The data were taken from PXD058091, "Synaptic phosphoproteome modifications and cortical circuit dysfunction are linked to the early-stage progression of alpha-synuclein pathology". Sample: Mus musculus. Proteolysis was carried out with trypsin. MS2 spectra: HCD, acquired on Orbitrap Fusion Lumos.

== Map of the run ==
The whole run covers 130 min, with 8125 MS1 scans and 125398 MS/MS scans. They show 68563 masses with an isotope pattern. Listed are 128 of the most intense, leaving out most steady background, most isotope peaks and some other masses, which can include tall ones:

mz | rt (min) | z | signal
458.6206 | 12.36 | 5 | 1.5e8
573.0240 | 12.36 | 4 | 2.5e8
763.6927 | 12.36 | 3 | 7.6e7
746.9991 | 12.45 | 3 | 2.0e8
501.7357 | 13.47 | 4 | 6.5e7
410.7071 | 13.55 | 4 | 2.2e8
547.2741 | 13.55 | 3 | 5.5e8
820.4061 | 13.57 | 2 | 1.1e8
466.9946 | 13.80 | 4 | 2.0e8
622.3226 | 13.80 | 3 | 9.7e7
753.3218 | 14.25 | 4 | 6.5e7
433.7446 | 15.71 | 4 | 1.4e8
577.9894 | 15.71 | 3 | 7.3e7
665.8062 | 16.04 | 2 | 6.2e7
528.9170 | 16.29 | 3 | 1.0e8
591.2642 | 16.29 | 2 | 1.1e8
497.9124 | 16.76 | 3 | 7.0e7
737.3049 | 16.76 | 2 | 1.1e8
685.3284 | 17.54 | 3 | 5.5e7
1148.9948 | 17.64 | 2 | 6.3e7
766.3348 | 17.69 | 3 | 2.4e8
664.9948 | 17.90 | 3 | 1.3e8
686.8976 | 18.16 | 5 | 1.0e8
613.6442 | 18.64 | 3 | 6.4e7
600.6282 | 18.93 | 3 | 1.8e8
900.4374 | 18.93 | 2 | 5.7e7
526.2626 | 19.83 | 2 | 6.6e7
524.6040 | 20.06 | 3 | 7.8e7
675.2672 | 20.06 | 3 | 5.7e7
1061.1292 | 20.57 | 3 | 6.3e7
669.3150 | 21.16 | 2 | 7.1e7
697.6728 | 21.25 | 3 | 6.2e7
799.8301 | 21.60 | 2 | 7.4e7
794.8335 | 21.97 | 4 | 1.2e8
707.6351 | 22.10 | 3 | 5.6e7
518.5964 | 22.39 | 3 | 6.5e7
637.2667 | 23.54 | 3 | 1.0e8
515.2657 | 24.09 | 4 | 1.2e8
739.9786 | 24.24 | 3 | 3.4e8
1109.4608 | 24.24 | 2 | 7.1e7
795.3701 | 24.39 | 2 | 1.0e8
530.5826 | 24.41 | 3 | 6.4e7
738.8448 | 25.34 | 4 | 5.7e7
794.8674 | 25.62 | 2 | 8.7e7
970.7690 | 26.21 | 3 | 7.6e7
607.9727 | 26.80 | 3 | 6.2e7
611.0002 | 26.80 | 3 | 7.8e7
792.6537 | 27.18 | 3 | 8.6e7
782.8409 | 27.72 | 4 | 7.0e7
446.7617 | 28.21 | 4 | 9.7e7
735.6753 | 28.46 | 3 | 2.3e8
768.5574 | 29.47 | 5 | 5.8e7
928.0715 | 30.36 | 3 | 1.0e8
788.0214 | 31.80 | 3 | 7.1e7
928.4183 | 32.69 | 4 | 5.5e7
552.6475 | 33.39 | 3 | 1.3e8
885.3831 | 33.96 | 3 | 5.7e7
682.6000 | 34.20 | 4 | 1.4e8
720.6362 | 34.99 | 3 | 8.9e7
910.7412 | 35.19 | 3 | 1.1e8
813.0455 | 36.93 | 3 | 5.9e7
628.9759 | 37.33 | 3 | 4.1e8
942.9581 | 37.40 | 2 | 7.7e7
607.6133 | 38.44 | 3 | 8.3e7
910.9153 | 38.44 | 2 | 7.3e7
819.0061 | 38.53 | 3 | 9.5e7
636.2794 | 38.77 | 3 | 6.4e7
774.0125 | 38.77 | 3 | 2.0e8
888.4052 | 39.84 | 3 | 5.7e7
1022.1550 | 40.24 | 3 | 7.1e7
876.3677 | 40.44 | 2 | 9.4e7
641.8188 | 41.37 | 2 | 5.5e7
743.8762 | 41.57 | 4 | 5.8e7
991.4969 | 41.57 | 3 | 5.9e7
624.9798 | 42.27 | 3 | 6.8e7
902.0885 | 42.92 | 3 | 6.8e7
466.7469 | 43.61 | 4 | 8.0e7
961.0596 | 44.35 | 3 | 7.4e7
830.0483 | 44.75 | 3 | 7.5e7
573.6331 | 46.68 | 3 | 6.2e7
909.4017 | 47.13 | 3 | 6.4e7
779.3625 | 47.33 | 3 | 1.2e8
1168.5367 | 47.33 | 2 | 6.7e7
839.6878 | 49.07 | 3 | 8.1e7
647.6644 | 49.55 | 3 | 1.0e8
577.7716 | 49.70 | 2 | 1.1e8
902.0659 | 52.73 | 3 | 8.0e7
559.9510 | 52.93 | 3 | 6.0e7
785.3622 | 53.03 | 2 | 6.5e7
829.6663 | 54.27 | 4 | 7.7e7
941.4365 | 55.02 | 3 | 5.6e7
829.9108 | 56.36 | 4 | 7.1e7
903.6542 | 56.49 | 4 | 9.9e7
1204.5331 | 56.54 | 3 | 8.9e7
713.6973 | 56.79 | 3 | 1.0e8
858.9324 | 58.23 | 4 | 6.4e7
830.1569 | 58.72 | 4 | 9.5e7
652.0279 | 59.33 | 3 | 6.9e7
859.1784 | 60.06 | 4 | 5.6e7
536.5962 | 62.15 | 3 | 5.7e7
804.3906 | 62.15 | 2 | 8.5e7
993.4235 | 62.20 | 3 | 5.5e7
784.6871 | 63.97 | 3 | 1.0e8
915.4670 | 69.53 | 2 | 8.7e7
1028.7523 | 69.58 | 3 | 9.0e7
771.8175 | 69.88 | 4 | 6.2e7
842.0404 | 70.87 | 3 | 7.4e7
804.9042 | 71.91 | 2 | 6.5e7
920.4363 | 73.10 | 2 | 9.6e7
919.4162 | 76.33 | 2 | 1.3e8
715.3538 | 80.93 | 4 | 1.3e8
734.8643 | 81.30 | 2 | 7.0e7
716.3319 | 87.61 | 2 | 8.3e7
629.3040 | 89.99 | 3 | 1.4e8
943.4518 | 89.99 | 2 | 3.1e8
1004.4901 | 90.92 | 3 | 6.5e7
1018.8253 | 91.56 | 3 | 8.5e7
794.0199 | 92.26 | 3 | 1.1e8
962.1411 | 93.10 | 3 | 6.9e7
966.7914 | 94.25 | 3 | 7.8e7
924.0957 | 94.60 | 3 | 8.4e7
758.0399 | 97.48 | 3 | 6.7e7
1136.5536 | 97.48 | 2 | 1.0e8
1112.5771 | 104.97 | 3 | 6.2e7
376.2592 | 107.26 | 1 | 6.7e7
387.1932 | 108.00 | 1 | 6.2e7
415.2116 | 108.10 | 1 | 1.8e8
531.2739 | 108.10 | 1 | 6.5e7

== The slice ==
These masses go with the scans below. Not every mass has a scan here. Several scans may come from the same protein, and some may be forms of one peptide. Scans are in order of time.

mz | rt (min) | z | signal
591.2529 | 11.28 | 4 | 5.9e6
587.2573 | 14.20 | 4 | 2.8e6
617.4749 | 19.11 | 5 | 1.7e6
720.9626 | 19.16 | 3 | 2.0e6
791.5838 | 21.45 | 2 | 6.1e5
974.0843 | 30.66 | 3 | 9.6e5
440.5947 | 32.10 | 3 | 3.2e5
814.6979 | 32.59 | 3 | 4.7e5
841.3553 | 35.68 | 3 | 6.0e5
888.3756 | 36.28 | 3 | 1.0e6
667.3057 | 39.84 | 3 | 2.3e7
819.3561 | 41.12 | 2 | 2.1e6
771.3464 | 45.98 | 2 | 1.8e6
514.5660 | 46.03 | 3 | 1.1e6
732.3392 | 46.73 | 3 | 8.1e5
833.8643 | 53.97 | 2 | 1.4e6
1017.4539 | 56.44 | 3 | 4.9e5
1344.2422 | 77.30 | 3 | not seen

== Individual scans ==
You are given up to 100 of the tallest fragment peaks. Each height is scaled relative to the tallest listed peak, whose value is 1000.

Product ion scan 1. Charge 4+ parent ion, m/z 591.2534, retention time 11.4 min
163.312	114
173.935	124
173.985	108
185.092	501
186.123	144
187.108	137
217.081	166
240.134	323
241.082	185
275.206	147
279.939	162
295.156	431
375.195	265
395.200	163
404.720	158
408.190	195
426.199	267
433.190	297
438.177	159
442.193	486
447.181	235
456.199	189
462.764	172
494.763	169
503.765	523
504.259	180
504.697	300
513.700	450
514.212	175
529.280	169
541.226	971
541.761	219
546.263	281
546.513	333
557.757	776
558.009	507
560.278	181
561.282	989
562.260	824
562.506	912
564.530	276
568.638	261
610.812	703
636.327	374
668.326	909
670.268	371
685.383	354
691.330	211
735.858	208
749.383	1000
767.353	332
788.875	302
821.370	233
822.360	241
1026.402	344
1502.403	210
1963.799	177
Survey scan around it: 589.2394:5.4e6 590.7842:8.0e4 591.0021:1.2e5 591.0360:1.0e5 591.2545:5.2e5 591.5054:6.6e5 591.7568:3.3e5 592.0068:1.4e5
Interpreted peaks:
y6	749.383
y9^2	561.282
b5-18	541.226
y11^2	668.326
y10^2	610.812
y8^2	503.765
y11-64^2	636.327
b6-18	670.268
y6-64	685.383
y14-98^2	788.875
b4-18	426.199
y6^2	375.195
y9-64^2	529.280
y8-18^2	494.763
y3	395.200
Leading candidate: EGKEDEAS(+79.97)TDVDEKPKETM(+15.99)K, probability 0.80 / EGKEDEAST(+79.97)DVDEKPKETM(+15.99)K, probability 0.05
From: Monocarboxylate transporter 1 (Slc16a1, P53986)

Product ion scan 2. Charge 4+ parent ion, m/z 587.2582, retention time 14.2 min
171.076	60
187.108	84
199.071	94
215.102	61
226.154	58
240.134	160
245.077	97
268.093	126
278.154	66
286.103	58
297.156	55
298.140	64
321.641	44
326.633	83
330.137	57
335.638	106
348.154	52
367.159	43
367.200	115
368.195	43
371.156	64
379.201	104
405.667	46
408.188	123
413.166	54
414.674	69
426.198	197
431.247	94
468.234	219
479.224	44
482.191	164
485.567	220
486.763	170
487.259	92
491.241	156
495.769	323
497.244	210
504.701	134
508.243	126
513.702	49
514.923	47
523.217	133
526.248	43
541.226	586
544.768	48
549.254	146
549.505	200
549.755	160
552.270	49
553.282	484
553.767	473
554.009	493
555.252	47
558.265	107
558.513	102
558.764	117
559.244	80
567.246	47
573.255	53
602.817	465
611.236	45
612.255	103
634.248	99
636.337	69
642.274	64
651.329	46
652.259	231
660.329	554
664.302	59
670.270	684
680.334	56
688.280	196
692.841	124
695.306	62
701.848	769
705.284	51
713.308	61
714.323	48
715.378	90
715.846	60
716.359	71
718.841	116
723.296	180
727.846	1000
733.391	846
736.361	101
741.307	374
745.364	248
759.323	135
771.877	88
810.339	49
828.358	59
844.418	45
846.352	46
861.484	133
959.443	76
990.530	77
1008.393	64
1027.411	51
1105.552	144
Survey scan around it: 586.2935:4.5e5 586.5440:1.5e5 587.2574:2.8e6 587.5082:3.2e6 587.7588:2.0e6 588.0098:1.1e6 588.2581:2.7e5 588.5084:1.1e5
Interpreted peaks:
y6	733.391
y12-98^2	701.848
b6-18	670.270
b5-18	541.226
y11^2	660.329
y9^2	553.282
y10^2	602.817
b7-18	741.307
y8^2	495.769
y13-98^2	745.364
b4-18	426.198
b6	688.280
y8-18^2	486.763
y9	1105.552
b7	759.323
y7	861.484
y4	508.243
y6^2	367.200
b6-18^2	335.638
y3	379.201
internal ED	245.077
y7^2	431.247
y8-17^2	487.259
y6-18	715.378
internal DV-28	187.108
y8	990.530
y6-17	716.359
b8-18^2	414.674
y5	636.337
y2	278.154
b7-18^2	371.156
b3-17	298.140
internal DV	215.102
internal KP	226.154
b3-18	297.156
y9-17^2	544.768
b8	846.352
y11-18^2	651.329
Leading candidate: EGKEDEAST(+79.97)DVDEKPKETMK, probability 0.80 / EGKEDEAS(+79.97)TDVDEKPKETMK, probability 0.20
From: Monocarboxylate transporter 1 (Slc16a1, P53986)

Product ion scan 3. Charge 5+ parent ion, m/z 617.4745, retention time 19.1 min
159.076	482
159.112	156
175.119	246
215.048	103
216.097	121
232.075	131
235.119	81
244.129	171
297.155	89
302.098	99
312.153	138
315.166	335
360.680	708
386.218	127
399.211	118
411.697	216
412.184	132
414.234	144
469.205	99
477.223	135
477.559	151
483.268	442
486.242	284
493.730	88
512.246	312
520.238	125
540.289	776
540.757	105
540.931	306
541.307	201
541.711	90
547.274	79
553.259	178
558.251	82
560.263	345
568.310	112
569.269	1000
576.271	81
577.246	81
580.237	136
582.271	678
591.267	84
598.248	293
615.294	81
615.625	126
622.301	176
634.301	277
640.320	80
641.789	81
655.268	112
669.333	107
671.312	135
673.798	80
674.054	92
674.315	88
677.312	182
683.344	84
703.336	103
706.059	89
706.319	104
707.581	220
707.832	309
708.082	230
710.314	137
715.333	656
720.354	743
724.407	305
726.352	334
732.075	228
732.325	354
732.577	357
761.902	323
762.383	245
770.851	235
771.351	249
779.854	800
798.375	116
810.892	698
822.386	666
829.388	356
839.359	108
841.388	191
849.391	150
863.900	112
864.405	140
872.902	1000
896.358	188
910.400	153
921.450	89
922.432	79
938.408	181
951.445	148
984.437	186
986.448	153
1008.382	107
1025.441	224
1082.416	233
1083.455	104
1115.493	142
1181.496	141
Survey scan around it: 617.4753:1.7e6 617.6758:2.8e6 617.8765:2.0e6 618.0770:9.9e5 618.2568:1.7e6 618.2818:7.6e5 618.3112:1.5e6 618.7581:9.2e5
Interpreted peaks:
y15^2	872.902
y13^2	779.854
y6	720.354
y6^2	360.680
y15^3	582.271
y12^2	715.333
b2	159.076
y14^2	829.388
internal GEK	315.166
y4	486.242
y17^3	634.301
y13-18^2 13C	771.351
y1	175.119
y13-18^2	770.851
y18^3	677.312
y14^3	553.259
y10^2	622.301
internal GVS	244.129
y8	986.448
y12^3 13C	477.559
y7	849.391
y9	1115.493
y15-18^2 13C	864.405
y5^2	312.153
y12^3	477.223
y16^3 13C	615.625
y13^3	520.238
y3	399.211
y15-18^2	863.900
y12-18^2	706.319
internal DEG	302.098
internal GEK-18	297.155
y8^2	493.730
y9^2	558.251
y16^3	615.294
y16^2	922.432
Leading candidate: SAS(+79.97)QERSLDEGVSVEGEKEHEPHSSHR, probability 0.50 / SASQERS(+79.97)LDEGVSVEGEKEHEPHSSHR, probability 0.45
From: Voltage-dependent R-type calcium channel subunit alpha-1E (Cacna1e, Q61290)

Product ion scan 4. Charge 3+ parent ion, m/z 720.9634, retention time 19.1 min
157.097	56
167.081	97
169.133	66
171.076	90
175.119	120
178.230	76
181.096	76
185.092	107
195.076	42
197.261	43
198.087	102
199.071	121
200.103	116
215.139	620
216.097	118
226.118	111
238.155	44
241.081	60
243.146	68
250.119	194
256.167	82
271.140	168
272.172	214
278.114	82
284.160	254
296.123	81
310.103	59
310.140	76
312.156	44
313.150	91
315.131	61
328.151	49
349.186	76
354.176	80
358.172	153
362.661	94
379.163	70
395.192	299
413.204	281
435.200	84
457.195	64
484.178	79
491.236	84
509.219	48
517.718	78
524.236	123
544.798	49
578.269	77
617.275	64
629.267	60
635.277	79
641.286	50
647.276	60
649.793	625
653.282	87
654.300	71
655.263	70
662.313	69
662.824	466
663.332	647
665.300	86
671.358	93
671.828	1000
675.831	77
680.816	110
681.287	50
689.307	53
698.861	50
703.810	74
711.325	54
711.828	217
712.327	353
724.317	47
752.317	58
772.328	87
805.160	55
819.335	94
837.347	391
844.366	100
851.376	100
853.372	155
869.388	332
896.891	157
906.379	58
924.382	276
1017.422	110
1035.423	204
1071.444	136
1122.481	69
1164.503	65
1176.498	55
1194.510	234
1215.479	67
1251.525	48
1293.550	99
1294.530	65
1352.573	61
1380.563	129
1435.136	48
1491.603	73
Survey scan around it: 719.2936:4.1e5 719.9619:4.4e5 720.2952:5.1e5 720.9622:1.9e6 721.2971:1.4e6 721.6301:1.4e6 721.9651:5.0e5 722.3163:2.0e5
Interpreted peaks:
y2	215.139
y8-98	869.388
y4-98	413.204
y3-98	284.160
b12	1194.510
b3	271.140
y17-98^2	896.891
y16-98^2	853.372
b4	358.172
internal QSP	313.150
y7-98	772.328
internal PQQHSS	665.300
internal PQQH	491.236
internal PQQ	354.176
internal PQQHS	578.269
internal PTE-18	310.140
a3	243.146
y12-98	1215.479
internal PTEE	457.195
y13-98	1352.573
b15-18^2	752.317
b12-18	1176.498
internal PTE	328.151
Leading candidate: AAQSPQQHSSGDPTEEES(+79.97)PV, probability 0.60 / AAQSPQQHSSGDPT(+79.97)EEESPV, probability 0.15 / AAQSPQQHSS(+79.97)GDPTEEESPV, probability 0.05 / AAQSPQQHS(+79.97)SGDPTEEESPV, probability 0.05
From: Monocarboxylate transporter 1 (Slc16a1, P53986)

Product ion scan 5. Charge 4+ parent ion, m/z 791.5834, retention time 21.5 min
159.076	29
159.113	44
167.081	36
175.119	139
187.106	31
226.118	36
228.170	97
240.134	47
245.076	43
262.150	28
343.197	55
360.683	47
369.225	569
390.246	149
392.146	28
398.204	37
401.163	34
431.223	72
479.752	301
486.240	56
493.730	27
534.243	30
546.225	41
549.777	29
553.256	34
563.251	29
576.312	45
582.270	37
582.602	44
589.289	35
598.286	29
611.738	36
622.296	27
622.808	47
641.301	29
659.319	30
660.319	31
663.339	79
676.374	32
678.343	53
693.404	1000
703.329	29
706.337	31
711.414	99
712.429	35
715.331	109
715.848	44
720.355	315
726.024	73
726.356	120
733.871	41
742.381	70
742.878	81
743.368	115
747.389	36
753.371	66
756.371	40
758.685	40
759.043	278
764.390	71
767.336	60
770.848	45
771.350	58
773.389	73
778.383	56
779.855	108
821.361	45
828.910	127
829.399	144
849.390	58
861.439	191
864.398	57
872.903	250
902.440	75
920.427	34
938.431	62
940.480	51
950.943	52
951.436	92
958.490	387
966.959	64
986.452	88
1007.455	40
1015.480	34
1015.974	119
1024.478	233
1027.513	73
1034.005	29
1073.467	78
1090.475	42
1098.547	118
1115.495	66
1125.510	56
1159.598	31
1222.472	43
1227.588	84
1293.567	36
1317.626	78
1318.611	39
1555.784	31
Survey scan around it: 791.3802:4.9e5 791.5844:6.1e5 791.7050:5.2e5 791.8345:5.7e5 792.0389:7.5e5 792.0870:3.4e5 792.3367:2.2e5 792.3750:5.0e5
Interpreted peaks:
y6	720.355
y15^2	872.903
y14^2	829.399
y1	175.119
y12^2	715.331
y13^2	779.855
y17^2 13C	951.436
y8	986.452
y9	1115.495
y13-17^2	771.350
y7	849.390
y15-17^2	864.398
y4	486.240
internal GVSV	343.197
y17^2	950.943
y6^2	360.683
y13-18^2	770.848
y15^3 13C	582.602
b21^2	1222.472
y15^3	582.270
b11-98^2	611.738
y14^3	553.256
internal DEGV	401.163
y18^2	1015.480
y12-18^2	706.337
y6-17	703.329
b6-98	641.301
b2	159.076
y8^2	493.730
y10^2	622.296
Leading candidate: SAS(+79.97)QERS(+79.97)LDEGVSVEGEKEHEPHSSHR, probability 0.80 / S(+79.97)ASQERS(+79.97)LDEGVSVEGEKEHEPHSSHR, probability 0.15
From: Voltage-dependent R-type calcium channel subunit alpha-1E (Cacna1e, Q61290)

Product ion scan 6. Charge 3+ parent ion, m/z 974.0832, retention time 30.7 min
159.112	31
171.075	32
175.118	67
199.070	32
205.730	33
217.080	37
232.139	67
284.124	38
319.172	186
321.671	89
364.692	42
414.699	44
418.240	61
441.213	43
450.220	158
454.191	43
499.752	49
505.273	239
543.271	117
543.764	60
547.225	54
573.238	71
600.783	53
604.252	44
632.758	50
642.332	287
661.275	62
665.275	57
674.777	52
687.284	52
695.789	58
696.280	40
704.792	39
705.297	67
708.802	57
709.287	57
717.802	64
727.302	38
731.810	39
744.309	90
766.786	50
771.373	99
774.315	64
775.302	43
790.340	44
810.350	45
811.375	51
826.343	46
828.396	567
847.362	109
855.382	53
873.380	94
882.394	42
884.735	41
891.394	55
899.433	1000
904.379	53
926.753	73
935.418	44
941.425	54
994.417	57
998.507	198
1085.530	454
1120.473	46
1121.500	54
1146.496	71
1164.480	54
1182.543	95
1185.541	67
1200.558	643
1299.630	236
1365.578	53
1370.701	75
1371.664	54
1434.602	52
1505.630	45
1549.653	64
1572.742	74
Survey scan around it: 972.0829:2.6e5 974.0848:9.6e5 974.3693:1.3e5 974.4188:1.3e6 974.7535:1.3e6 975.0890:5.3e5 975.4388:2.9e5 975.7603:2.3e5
Interpreted peaks:
y9	899.433
y12	1200.558
y8	828.396
y11	1085.530
y6	642.332
y5	505.273
y13	1299.630
y10	998.507
y3	319.172
y9^2	450.220
y11^2	543.271
y7	771.373
y12-18	1182.543
y6^2	321.671
y1	175.118
y2	232.139
b8-98	705.297
y4	418.240
b10-98	891.394
parent-98^3	941.425
b13-98	1164.480
b16-98	1365.578
y12^2	600.783
y8-17	811.375
b17-18^2	766.786
y10^2	499.752
y8^2	414.699
y9-18^2	441.213
b5-98	454.191
y29^3	884.735
internal PAD	284.124
internal SE	217.080
internal SE-18	199.070
b2-98	171.075
Leading candidate: TS(+79.97)PADHGGSVGSESGGSAVDSVAGEHSVSGR, probability 0.70 / TSPADHGGSVGS(+79.97)ESGGSAVDSVAGEHSVSGR, probability 0.10 / TSPADHGGSVGSES(+79.97)GGSAVDSVAGEHSVSGR, probability 0.05 / TSPADHGGSVGSESGGS(+79.97)AVDSVAGEHSVSGR, probability 0.05
From: E3 ubiquitin-protein ligase UBR4 (Ubr4, A2AN08)

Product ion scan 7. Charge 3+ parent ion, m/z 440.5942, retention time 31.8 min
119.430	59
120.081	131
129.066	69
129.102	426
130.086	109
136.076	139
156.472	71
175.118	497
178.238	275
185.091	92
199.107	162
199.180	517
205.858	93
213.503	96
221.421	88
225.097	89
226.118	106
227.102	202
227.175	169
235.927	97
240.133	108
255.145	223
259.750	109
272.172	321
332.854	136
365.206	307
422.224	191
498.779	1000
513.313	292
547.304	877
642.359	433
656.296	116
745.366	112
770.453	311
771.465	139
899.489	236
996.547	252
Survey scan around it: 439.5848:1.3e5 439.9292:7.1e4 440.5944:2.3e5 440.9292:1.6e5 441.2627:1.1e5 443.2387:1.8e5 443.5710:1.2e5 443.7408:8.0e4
Interpreted peaks:
y9^2	498.779
y10^2	547.304
a2	199.180
y1	175.118
y6	642.359
y2	272.172
y7	770.453
y10^3	365.206
y5	513.313
y9	996.547
y8	899.489
y2-17	255.145
internal PE	227.102
b2	227.175
internal PE-28	199.107
y9^3	332.854
internal GA	129.066
Leading candidate: ILPPEKEGALPR, probability 0.99
From: Plasma membrane calcium-transporting ATPase 2 (Atp2b2, Q9R0K7)

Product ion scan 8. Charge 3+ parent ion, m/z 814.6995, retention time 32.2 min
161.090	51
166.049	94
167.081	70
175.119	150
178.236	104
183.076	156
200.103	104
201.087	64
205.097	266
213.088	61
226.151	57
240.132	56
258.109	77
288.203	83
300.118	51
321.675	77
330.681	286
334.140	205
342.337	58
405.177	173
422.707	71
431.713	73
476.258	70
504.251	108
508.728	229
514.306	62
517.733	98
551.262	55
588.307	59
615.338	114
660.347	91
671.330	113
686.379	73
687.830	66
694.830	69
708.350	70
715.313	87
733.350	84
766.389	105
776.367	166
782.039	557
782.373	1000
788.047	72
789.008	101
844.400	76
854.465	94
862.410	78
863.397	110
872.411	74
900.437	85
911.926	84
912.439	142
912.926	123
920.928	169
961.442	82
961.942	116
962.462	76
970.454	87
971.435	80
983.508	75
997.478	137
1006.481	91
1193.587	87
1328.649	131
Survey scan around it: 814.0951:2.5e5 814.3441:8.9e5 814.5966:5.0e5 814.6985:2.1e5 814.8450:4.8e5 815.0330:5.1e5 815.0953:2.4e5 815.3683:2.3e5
Interpreted peaks:
parent-98^3 13C	782.373
parent-98^3	782.039
y5^2	330.681
b2	205.097
y9-98^2	508.728
b3	334.140
b4	405.177
y18-98^2	920.928
y1	175.119
b14	1328.649
y5	660.347
y14-98^2	715.313
internal GEA	258.109
y5-18^2	321.675
y7-98	844.400
y7-98^2	422.707
Leading candidate: FGEAVVVGRPGSGDGDS(+79.97)DQSRNR, probability 0.60 / FGEAVVVGRPGS(+79.97)GDGDSDQSRNR, probability 0.15 / FGEAVVVGRPGSGDGDSDQS(+79.97)RNR, probability 0.10
From: Voltage-dependent R-type calcium channel subunit alpha-1E (Cacna1e, Q61290)

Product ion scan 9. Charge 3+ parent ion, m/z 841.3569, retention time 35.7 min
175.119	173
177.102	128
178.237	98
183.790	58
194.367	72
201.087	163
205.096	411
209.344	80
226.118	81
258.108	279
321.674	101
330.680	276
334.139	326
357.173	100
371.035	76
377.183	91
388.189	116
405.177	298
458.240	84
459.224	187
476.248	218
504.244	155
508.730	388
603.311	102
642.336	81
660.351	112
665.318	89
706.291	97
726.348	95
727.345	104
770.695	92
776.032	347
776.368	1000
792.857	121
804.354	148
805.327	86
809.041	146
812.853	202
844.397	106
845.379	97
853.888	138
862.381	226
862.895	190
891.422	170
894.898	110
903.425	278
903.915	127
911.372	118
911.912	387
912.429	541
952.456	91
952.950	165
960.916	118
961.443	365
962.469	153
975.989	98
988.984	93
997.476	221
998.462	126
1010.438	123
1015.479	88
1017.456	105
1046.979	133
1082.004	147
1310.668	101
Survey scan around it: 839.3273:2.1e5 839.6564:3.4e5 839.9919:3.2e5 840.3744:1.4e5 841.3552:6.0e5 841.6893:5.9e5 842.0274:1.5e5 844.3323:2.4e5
Interpreted peaks:
b2	205.096
y9-98^2	508.730
b3	334.139
b4	405.177
internal GEA	258.108
y5^2	330.680
a5	476.248
y1	175.119
b5	504.244
a2	177.102
y18-98^2	960.916
y6^2	388.189
y5	660.351
y7-98	844.397
b6	603.311
y5-18^2	321.674
internal GEAV	357.173
a4	377.183
y5-18	642.336
Leading candidate: FGEAVVVGRPGS(+79.97)GDGDS(+79.97)DQSRNR, probability 0.80 / FGEAVVVGRPGS(+79.97)GDGDSDQS(+79.97)RNR, probability 0.10
From: Voltage-dependent R-type calcium channel subunit alpha-1E (Cacna1e, Q61290)

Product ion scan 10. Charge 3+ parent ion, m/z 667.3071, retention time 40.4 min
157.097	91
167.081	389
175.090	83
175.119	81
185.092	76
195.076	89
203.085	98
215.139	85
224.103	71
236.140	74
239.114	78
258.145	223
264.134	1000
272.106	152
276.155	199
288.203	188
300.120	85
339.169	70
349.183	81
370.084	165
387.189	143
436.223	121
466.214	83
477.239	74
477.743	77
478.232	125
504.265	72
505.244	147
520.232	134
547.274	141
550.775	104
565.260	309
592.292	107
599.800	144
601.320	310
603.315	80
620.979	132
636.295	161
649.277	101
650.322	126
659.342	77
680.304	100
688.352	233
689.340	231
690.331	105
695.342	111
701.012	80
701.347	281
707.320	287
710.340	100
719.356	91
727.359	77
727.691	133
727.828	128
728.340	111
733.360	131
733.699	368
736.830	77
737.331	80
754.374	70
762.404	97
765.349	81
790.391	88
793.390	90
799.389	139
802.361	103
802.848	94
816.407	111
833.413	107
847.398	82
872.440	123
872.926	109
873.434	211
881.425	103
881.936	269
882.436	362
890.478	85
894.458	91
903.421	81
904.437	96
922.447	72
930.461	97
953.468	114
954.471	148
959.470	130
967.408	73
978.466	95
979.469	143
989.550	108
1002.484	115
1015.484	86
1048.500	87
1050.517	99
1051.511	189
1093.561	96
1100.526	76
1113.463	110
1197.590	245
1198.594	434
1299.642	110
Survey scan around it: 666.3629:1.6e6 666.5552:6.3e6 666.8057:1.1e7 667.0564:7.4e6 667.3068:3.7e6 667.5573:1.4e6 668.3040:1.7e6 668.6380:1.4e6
Interpreted peaks:
b7	802.361
y6	680.304
y7	793.390
b2	215.139
y1	175.119
Leading candidate: LTTEMPEEFEIAESMSR, probability 0.65
From: Tight junction protein ZO-3 (Tjp3, Q9QXY1), if the peptide is right

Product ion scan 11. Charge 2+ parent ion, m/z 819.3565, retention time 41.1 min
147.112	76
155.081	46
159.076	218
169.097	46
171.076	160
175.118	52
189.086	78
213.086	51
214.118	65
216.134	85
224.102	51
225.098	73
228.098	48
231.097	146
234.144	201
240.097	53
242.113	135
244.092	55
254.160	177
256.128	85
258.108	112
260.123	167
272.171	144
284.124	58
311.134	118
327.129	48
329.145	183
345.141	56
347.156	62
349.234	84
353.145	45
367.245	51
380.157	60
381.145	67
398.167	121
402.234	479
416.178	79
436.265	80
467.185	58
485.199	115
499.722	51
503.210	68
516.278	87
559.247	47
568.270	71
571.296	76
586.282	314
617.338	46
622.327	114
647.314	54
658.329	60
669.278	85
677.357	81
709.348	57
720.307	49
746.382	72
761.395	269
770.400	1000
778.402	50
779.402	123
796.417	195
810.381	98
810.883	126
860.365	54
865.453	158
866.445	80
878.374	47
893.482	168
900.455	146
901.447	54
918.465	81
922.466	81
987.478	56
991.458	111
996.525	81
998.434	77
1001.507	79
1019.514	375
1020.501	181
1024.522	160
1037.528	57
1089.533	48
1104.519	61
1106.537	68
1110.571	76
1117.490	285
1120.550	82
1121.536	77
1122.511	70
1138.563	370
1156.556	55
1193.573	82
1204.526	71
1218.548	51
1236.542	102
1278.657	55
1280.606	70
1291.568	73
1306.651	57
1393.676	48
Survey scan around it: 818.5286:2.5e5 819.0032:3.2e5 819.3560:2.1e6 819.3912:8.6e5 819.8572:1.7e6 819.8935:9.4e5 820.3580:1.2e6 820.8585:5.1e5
Interpreted peaks:
y10-98	1019.514
y5	586.282
y10	1117.490
b2	159.076
y7	796.417
b4-18	329.145
b3	260.123
y2-18	231.097
b3-18	242.113
internal PGS(+79.97)PIH	669.278
y12-98	1193.573
internal PIHSLE	677.357
y9-98	922.466
b5-18	416.178
y5-18	568.270
y11	1204.526
y13-98	1280.606
b6-18	503.210
y11-98	1106.537
b4	347.156
y7-18	778.402
y10^2	559.247
Leading candidate: SATSSSPGS(+79.97)PIHSLET, probability 0.70 / SATSSSPGS(+79.97)PLHSLET, probability 0.30
From: Plasma membrane calcium-transporting ATPase 2 (Atp2b2, Q9R0K7) (or a close relative)

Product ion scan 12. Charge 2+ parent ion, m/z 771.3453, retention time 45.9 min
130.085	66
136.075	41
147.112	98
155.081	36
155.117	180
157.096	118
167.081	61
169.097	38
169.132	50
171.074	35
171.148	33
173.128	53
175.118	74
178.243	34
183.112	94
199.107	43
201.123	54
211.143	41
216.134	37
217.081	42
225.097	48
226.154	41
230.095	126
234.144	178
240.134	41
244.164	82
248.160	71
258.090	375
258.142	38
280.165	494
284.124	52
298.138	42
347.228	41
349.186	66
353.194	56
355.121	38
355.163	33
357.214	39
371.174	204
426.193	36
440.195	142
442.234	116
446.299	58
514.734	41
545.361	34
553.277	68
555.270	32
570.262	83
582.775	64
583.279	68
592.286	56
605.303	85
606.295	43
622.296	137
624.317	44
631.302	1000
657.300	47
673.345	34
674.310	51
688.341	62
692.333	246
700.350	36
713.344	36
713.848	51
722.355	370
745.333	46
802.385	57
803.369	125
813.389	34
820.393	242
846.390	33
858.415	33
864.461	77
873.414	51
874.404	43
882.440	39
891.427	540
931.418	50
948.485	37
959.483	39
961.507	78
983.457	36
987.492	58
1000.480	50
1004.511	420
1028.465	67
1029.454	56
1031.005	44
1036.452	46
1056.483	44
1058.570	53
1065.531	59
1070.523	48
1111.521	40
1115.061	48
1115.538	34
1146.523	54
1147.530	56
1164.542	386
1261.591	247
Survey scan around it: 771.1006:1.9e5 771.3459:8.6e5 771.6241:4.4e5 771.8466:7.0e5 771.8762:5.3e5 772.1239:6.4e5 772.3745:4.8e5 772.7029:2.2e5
Interpreted peaks:
y11^2	631.302
y8	891.427
b3-98	280.165
y9	1004.511
y10	1164.542
internal PC(+57.02)	258.090
parent-98^2	722.355
y11	1261.591
y6	692.333
y7	820.393
internal LPC(+57.02)	371.174
y2	234.144
b4-98	440.195
y11-18^2	622.296
internal PC(+57.02)-28	230.095
y7-17	803.369
y4	442.234
y1	147.112
b2-98	183.112
y5	605.303
y10^2 13C	583.279
b5-98	553.277
y1-17	130.085
y10^2	582.775
y9-17	987.492
y7-18	802.385
y3-18	353.194
y10-18 13C	1147.530
y10-18	1146.523
y8-18	873.414
internal HS	225.097
internal PC(+57.02)LAQS	657.300
b6-98	624.317
y8-17	874.404
imm. Y	136.075
internal LP	211.143
y2-18	216.134
Leading candidate: S(+79.97)LPC(+57.02)LAQSYAHSK, probability 0.99
From: Anoctamin-3 (Ano3, A2AHL1)

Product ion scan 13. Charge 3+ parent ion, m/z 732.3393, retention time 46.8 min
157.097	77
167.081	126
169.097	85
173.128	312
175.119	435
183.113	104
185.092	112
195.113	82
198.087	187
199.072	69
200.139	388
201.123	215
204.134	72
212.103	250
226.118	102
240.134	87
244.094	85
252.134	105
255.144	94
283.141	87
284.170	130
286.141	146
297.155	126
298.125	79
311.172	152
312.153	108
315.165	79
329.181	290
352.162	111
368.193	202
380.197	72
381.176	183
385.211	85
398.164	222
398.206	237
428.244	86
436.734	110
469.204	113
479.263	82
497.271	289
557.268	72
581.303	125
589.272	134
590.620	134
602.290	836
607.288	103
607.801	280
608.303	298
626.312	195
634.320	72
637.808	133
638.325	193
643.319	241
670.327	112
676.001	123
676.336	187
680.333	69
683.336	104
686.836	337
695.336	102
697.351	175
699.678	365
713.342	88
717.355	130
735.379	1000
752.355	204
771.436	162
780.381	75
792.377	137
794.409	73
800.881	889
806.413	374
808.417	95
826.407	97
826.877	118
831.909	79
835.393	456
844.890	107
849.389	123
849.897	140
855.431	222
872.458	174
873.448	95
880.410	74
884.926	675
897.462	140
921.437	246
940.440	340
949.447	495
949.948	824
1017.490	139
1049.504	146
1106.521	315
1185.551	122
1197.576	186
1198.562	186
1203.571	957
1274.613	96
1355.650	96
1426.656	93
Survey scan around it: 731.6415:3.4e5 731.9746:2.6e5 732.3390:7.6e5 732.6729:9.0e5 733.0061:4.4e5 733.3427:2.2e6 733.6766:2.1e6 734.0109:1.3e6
Interpreted peaks:
y14^2	800.881
y17-98^2 13C	949.948
y16-98^2	884.926
y17-98^2	949.447
y15-98^2	835.393
y1	175.119
b2	200.139
parent-98^3	699.678
y12^2	686.836
y10^2 13C	608.303
b3	329.181
b5-98	497.271
y10^2	607.801
y11^2	643.319
y7-17	855.431
y13^2	752.355
y10-17	1197.576
y7	872.458
b3-18	311.172
y7^2	436.734
b3-17	312.153
b2-17	183.113
internal APN	283.141
b5^2	298.125
y11-18^2	634.320
Leading candidate: AKEVS(+79.97)PMSAPNMPSIERDR, probability 0.99
From: Voltage-dependent R-type calcium channel subunit alpha-1E (Cacna1e, Q61290)

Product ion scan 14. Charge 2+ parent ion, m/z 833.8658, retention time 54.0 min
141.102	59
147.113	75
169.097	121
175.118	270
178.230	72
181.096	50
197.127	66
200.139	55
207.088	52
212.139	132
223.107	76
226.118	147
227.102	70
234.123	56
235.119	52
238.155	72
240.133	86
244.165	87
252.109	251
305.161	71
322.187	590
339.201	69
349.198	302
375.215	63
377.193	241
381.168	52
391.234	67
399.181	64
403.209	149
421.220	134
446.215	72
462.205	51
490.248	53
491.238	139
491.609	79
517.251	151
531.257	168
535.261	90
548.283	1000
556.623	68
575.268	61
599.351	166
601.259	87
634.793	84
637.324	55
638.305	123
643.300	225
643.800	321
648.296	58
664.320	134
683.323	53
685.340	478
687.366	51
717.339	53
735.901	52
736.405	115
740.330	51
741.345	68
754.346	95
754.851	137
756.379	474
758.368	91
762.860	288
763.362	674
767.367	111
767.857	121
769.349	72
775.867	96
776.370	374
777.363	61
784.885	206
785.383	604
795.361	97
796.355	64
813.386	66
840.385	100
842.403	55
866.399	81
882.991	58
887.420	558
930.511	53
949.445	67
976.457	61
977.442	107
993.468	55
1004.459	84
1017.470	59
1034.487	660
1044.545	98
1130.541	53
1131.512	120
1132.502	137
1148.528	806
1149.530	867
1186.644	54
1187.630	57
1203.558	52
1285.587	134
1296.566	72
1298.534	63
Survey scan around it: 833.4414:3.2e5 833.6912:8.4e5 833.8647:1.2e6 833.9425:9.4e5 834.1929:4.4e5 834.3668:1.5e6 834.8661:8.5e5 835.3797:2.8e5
Interpreted peaks:
y4	548.283
y9 13C	1149.530
y9	1148.528
y8	1034.487
y2	322.187
y7	887.420
y5	685.340
y6	756.379
y10^2 13C	643.800
y1	175.118
y10^2	643.300
y4-17	531.257
y10	1285.587
b4-98	421.220
y9-17	1131.512
b5-98	535.261
y2-17	305.161
Leading candidate: TS(+79.97)IHNFMAHPEFR, probability 0.50 / T(+79.97)SIHNFMAHPEFR, probability 0.45
From: Plasma membrane calcium-transporting ATPase 2 (Atp2b2, Q9R0K7)

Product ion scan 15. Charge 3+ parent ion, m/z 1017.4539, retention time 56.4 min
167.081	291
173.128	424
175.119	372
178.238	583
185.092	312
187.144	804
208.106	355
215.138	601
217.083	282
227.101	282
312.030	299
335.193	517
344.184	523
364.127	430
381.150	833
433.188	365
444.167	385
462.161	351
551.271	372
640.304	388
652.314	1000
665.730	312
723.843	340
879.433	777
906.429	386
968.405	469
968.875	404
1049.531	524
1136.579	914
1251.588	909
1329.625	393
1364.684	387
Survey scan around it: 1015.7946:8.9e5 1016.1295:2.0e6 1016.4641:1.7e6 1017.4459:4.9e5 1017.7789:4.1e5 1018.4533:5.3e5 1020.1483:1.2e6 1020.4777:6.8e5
Interpreted peaks:
y6	652.314
y11	1136.579
y12	1251.588
y8	879.433
y10	1049.531
y3	335.193
y13	1364.684
y5	551.271
y4-17	433.188
Leading candidate: QNS(+79.97)S(+79.97)PPSSLNKNNSAIDSGINLTTDTSK, probability 0.20 / QNSS(+79.97)PPSS(+79.97)LNKNNSAIDSGINLTTDTSK, probability 0.20 / QNSS(+79.97)PPS(+79.97)SLNKNNSAIDSGINLTTDTSK, probability 0.20 / QNSS(+79.97)PPSSLNKNNS(+79.97)AIDSGINLTTDTSK, probability 0.10
From: Plasma membrane calcium-transporting ATPase 2 (Atp2b2, Q9R0K7), if the peptide is right

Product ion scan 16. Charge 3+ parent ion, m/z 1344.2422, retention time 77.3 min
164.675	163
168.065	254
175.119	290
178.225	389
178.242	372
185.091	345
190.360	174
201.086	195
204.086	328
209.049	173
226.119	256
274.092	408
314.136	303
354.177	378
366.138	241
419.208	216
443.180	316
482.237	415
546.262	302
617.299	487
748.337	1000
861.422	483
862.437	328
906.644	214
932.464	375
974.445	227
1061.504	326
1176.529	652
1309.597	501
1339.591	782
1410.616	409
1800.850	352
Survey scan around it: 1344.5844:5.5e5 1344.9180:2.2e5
Interpreted peaks: no assignments
Leading candidate: no reliable match

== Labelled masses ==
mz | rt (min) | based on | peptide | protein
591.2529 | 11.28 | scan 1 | EGKEDEAS(+79.97)TDVDEKPKETM(+15.99)K (site uncertain) | Slc16a1
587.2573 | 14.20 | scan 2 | EGKEDEAST(+79.97)DVDEKPKETMK (site uncertain) | Slc16a1
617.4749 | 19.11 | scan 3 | SAS(+79.97)QERSLDEGVSVEGEKEHEPHSSHR (site uncertain) | Cacna1e
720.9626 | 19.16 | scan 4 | AAQSPQQHSSGDPTEEES(+79.97)PV (site uncertain) | Slc16a1
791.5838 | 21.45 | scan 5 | SAS(+79.97)QERS(+79.97)LDEGVSVEGEKEHEPHSSHR (site uncertain) | Cacna1e
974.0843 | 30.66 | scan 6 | TS(+79.97)PADHGGSVGSESGGSAVDSVAGEHSVSGR (site uncertain) | Ubr4
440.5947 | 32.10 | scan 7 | ILPPEKEGALPR | Atp2b2
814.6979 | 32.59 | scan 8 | FGEAVVVGRPGSGDGDS(+79.97)DQSRNR (site uncertain) | Cacna1e
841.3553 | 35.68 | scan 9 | FGEAVVVGRPGS(+79.97)GDGDS(+79.97)DQSRNR (site uncertain) | Cacna1e
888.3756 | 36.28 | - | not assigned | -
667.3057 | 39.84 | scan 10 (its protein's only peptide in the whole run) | LTTEMPEEFEIAESMSR (uncertain) | Tjp3, if the peptide is right (rests on one peptide)
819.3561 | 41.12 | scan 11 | SATSSSPGS(+79.97)PIHSLET (I or L uncertain) | Atp2b2 (or a close relative)
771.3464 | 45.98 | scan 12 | S(+79.97)LPC(+57.02)LAQSYAHSK | Ano3
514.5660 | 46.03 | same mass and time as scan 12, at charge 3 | S(+79.97)LPC(+57.02)LAQSYAHSK | Ano3
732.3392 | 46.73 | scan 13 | AKEVS(+79.97)PMSAPNMPSIERDR | Cacna1e
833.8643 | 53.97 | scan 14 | TS(+79.97)IHNFMAHPEFR (site uncertain) | Atp2b2
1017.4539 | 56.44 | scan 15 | QNS(+79.97)S(+79.97)PPSSLNKNNSAIDSGINLTTDTSK (only a guess) | Atp2b2, if the peptide is right
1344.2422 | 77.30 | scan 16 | not assigned | -

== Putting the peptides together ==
- Scans 1, 2 and 4: 2 peptides of Monocarboxylate transporter 1 (Slc16a1, P53986). These scans cover residues 454-493 of its 493 residues.
- Scans 3, 5, 8, 9 and 13: 3 peptides of Voltage-dependent R-type calcium channel subunit alpha-1E (Cacna1e, Q61290). These scans cover residues 4-26, 733-751 and 942-968 of its 2272 residues.
- Scans 7, 11 and 14: 3 peptides of Plasma membrane calcium-transporting ATPase 2 (Atp2b2, Q9R0K7). These scans cover residues 507-518, 1117-1129 and 1181-1196 of its 1198 residues. 1 of the peptides could also come from a close relative. Scan 15 may belong here too.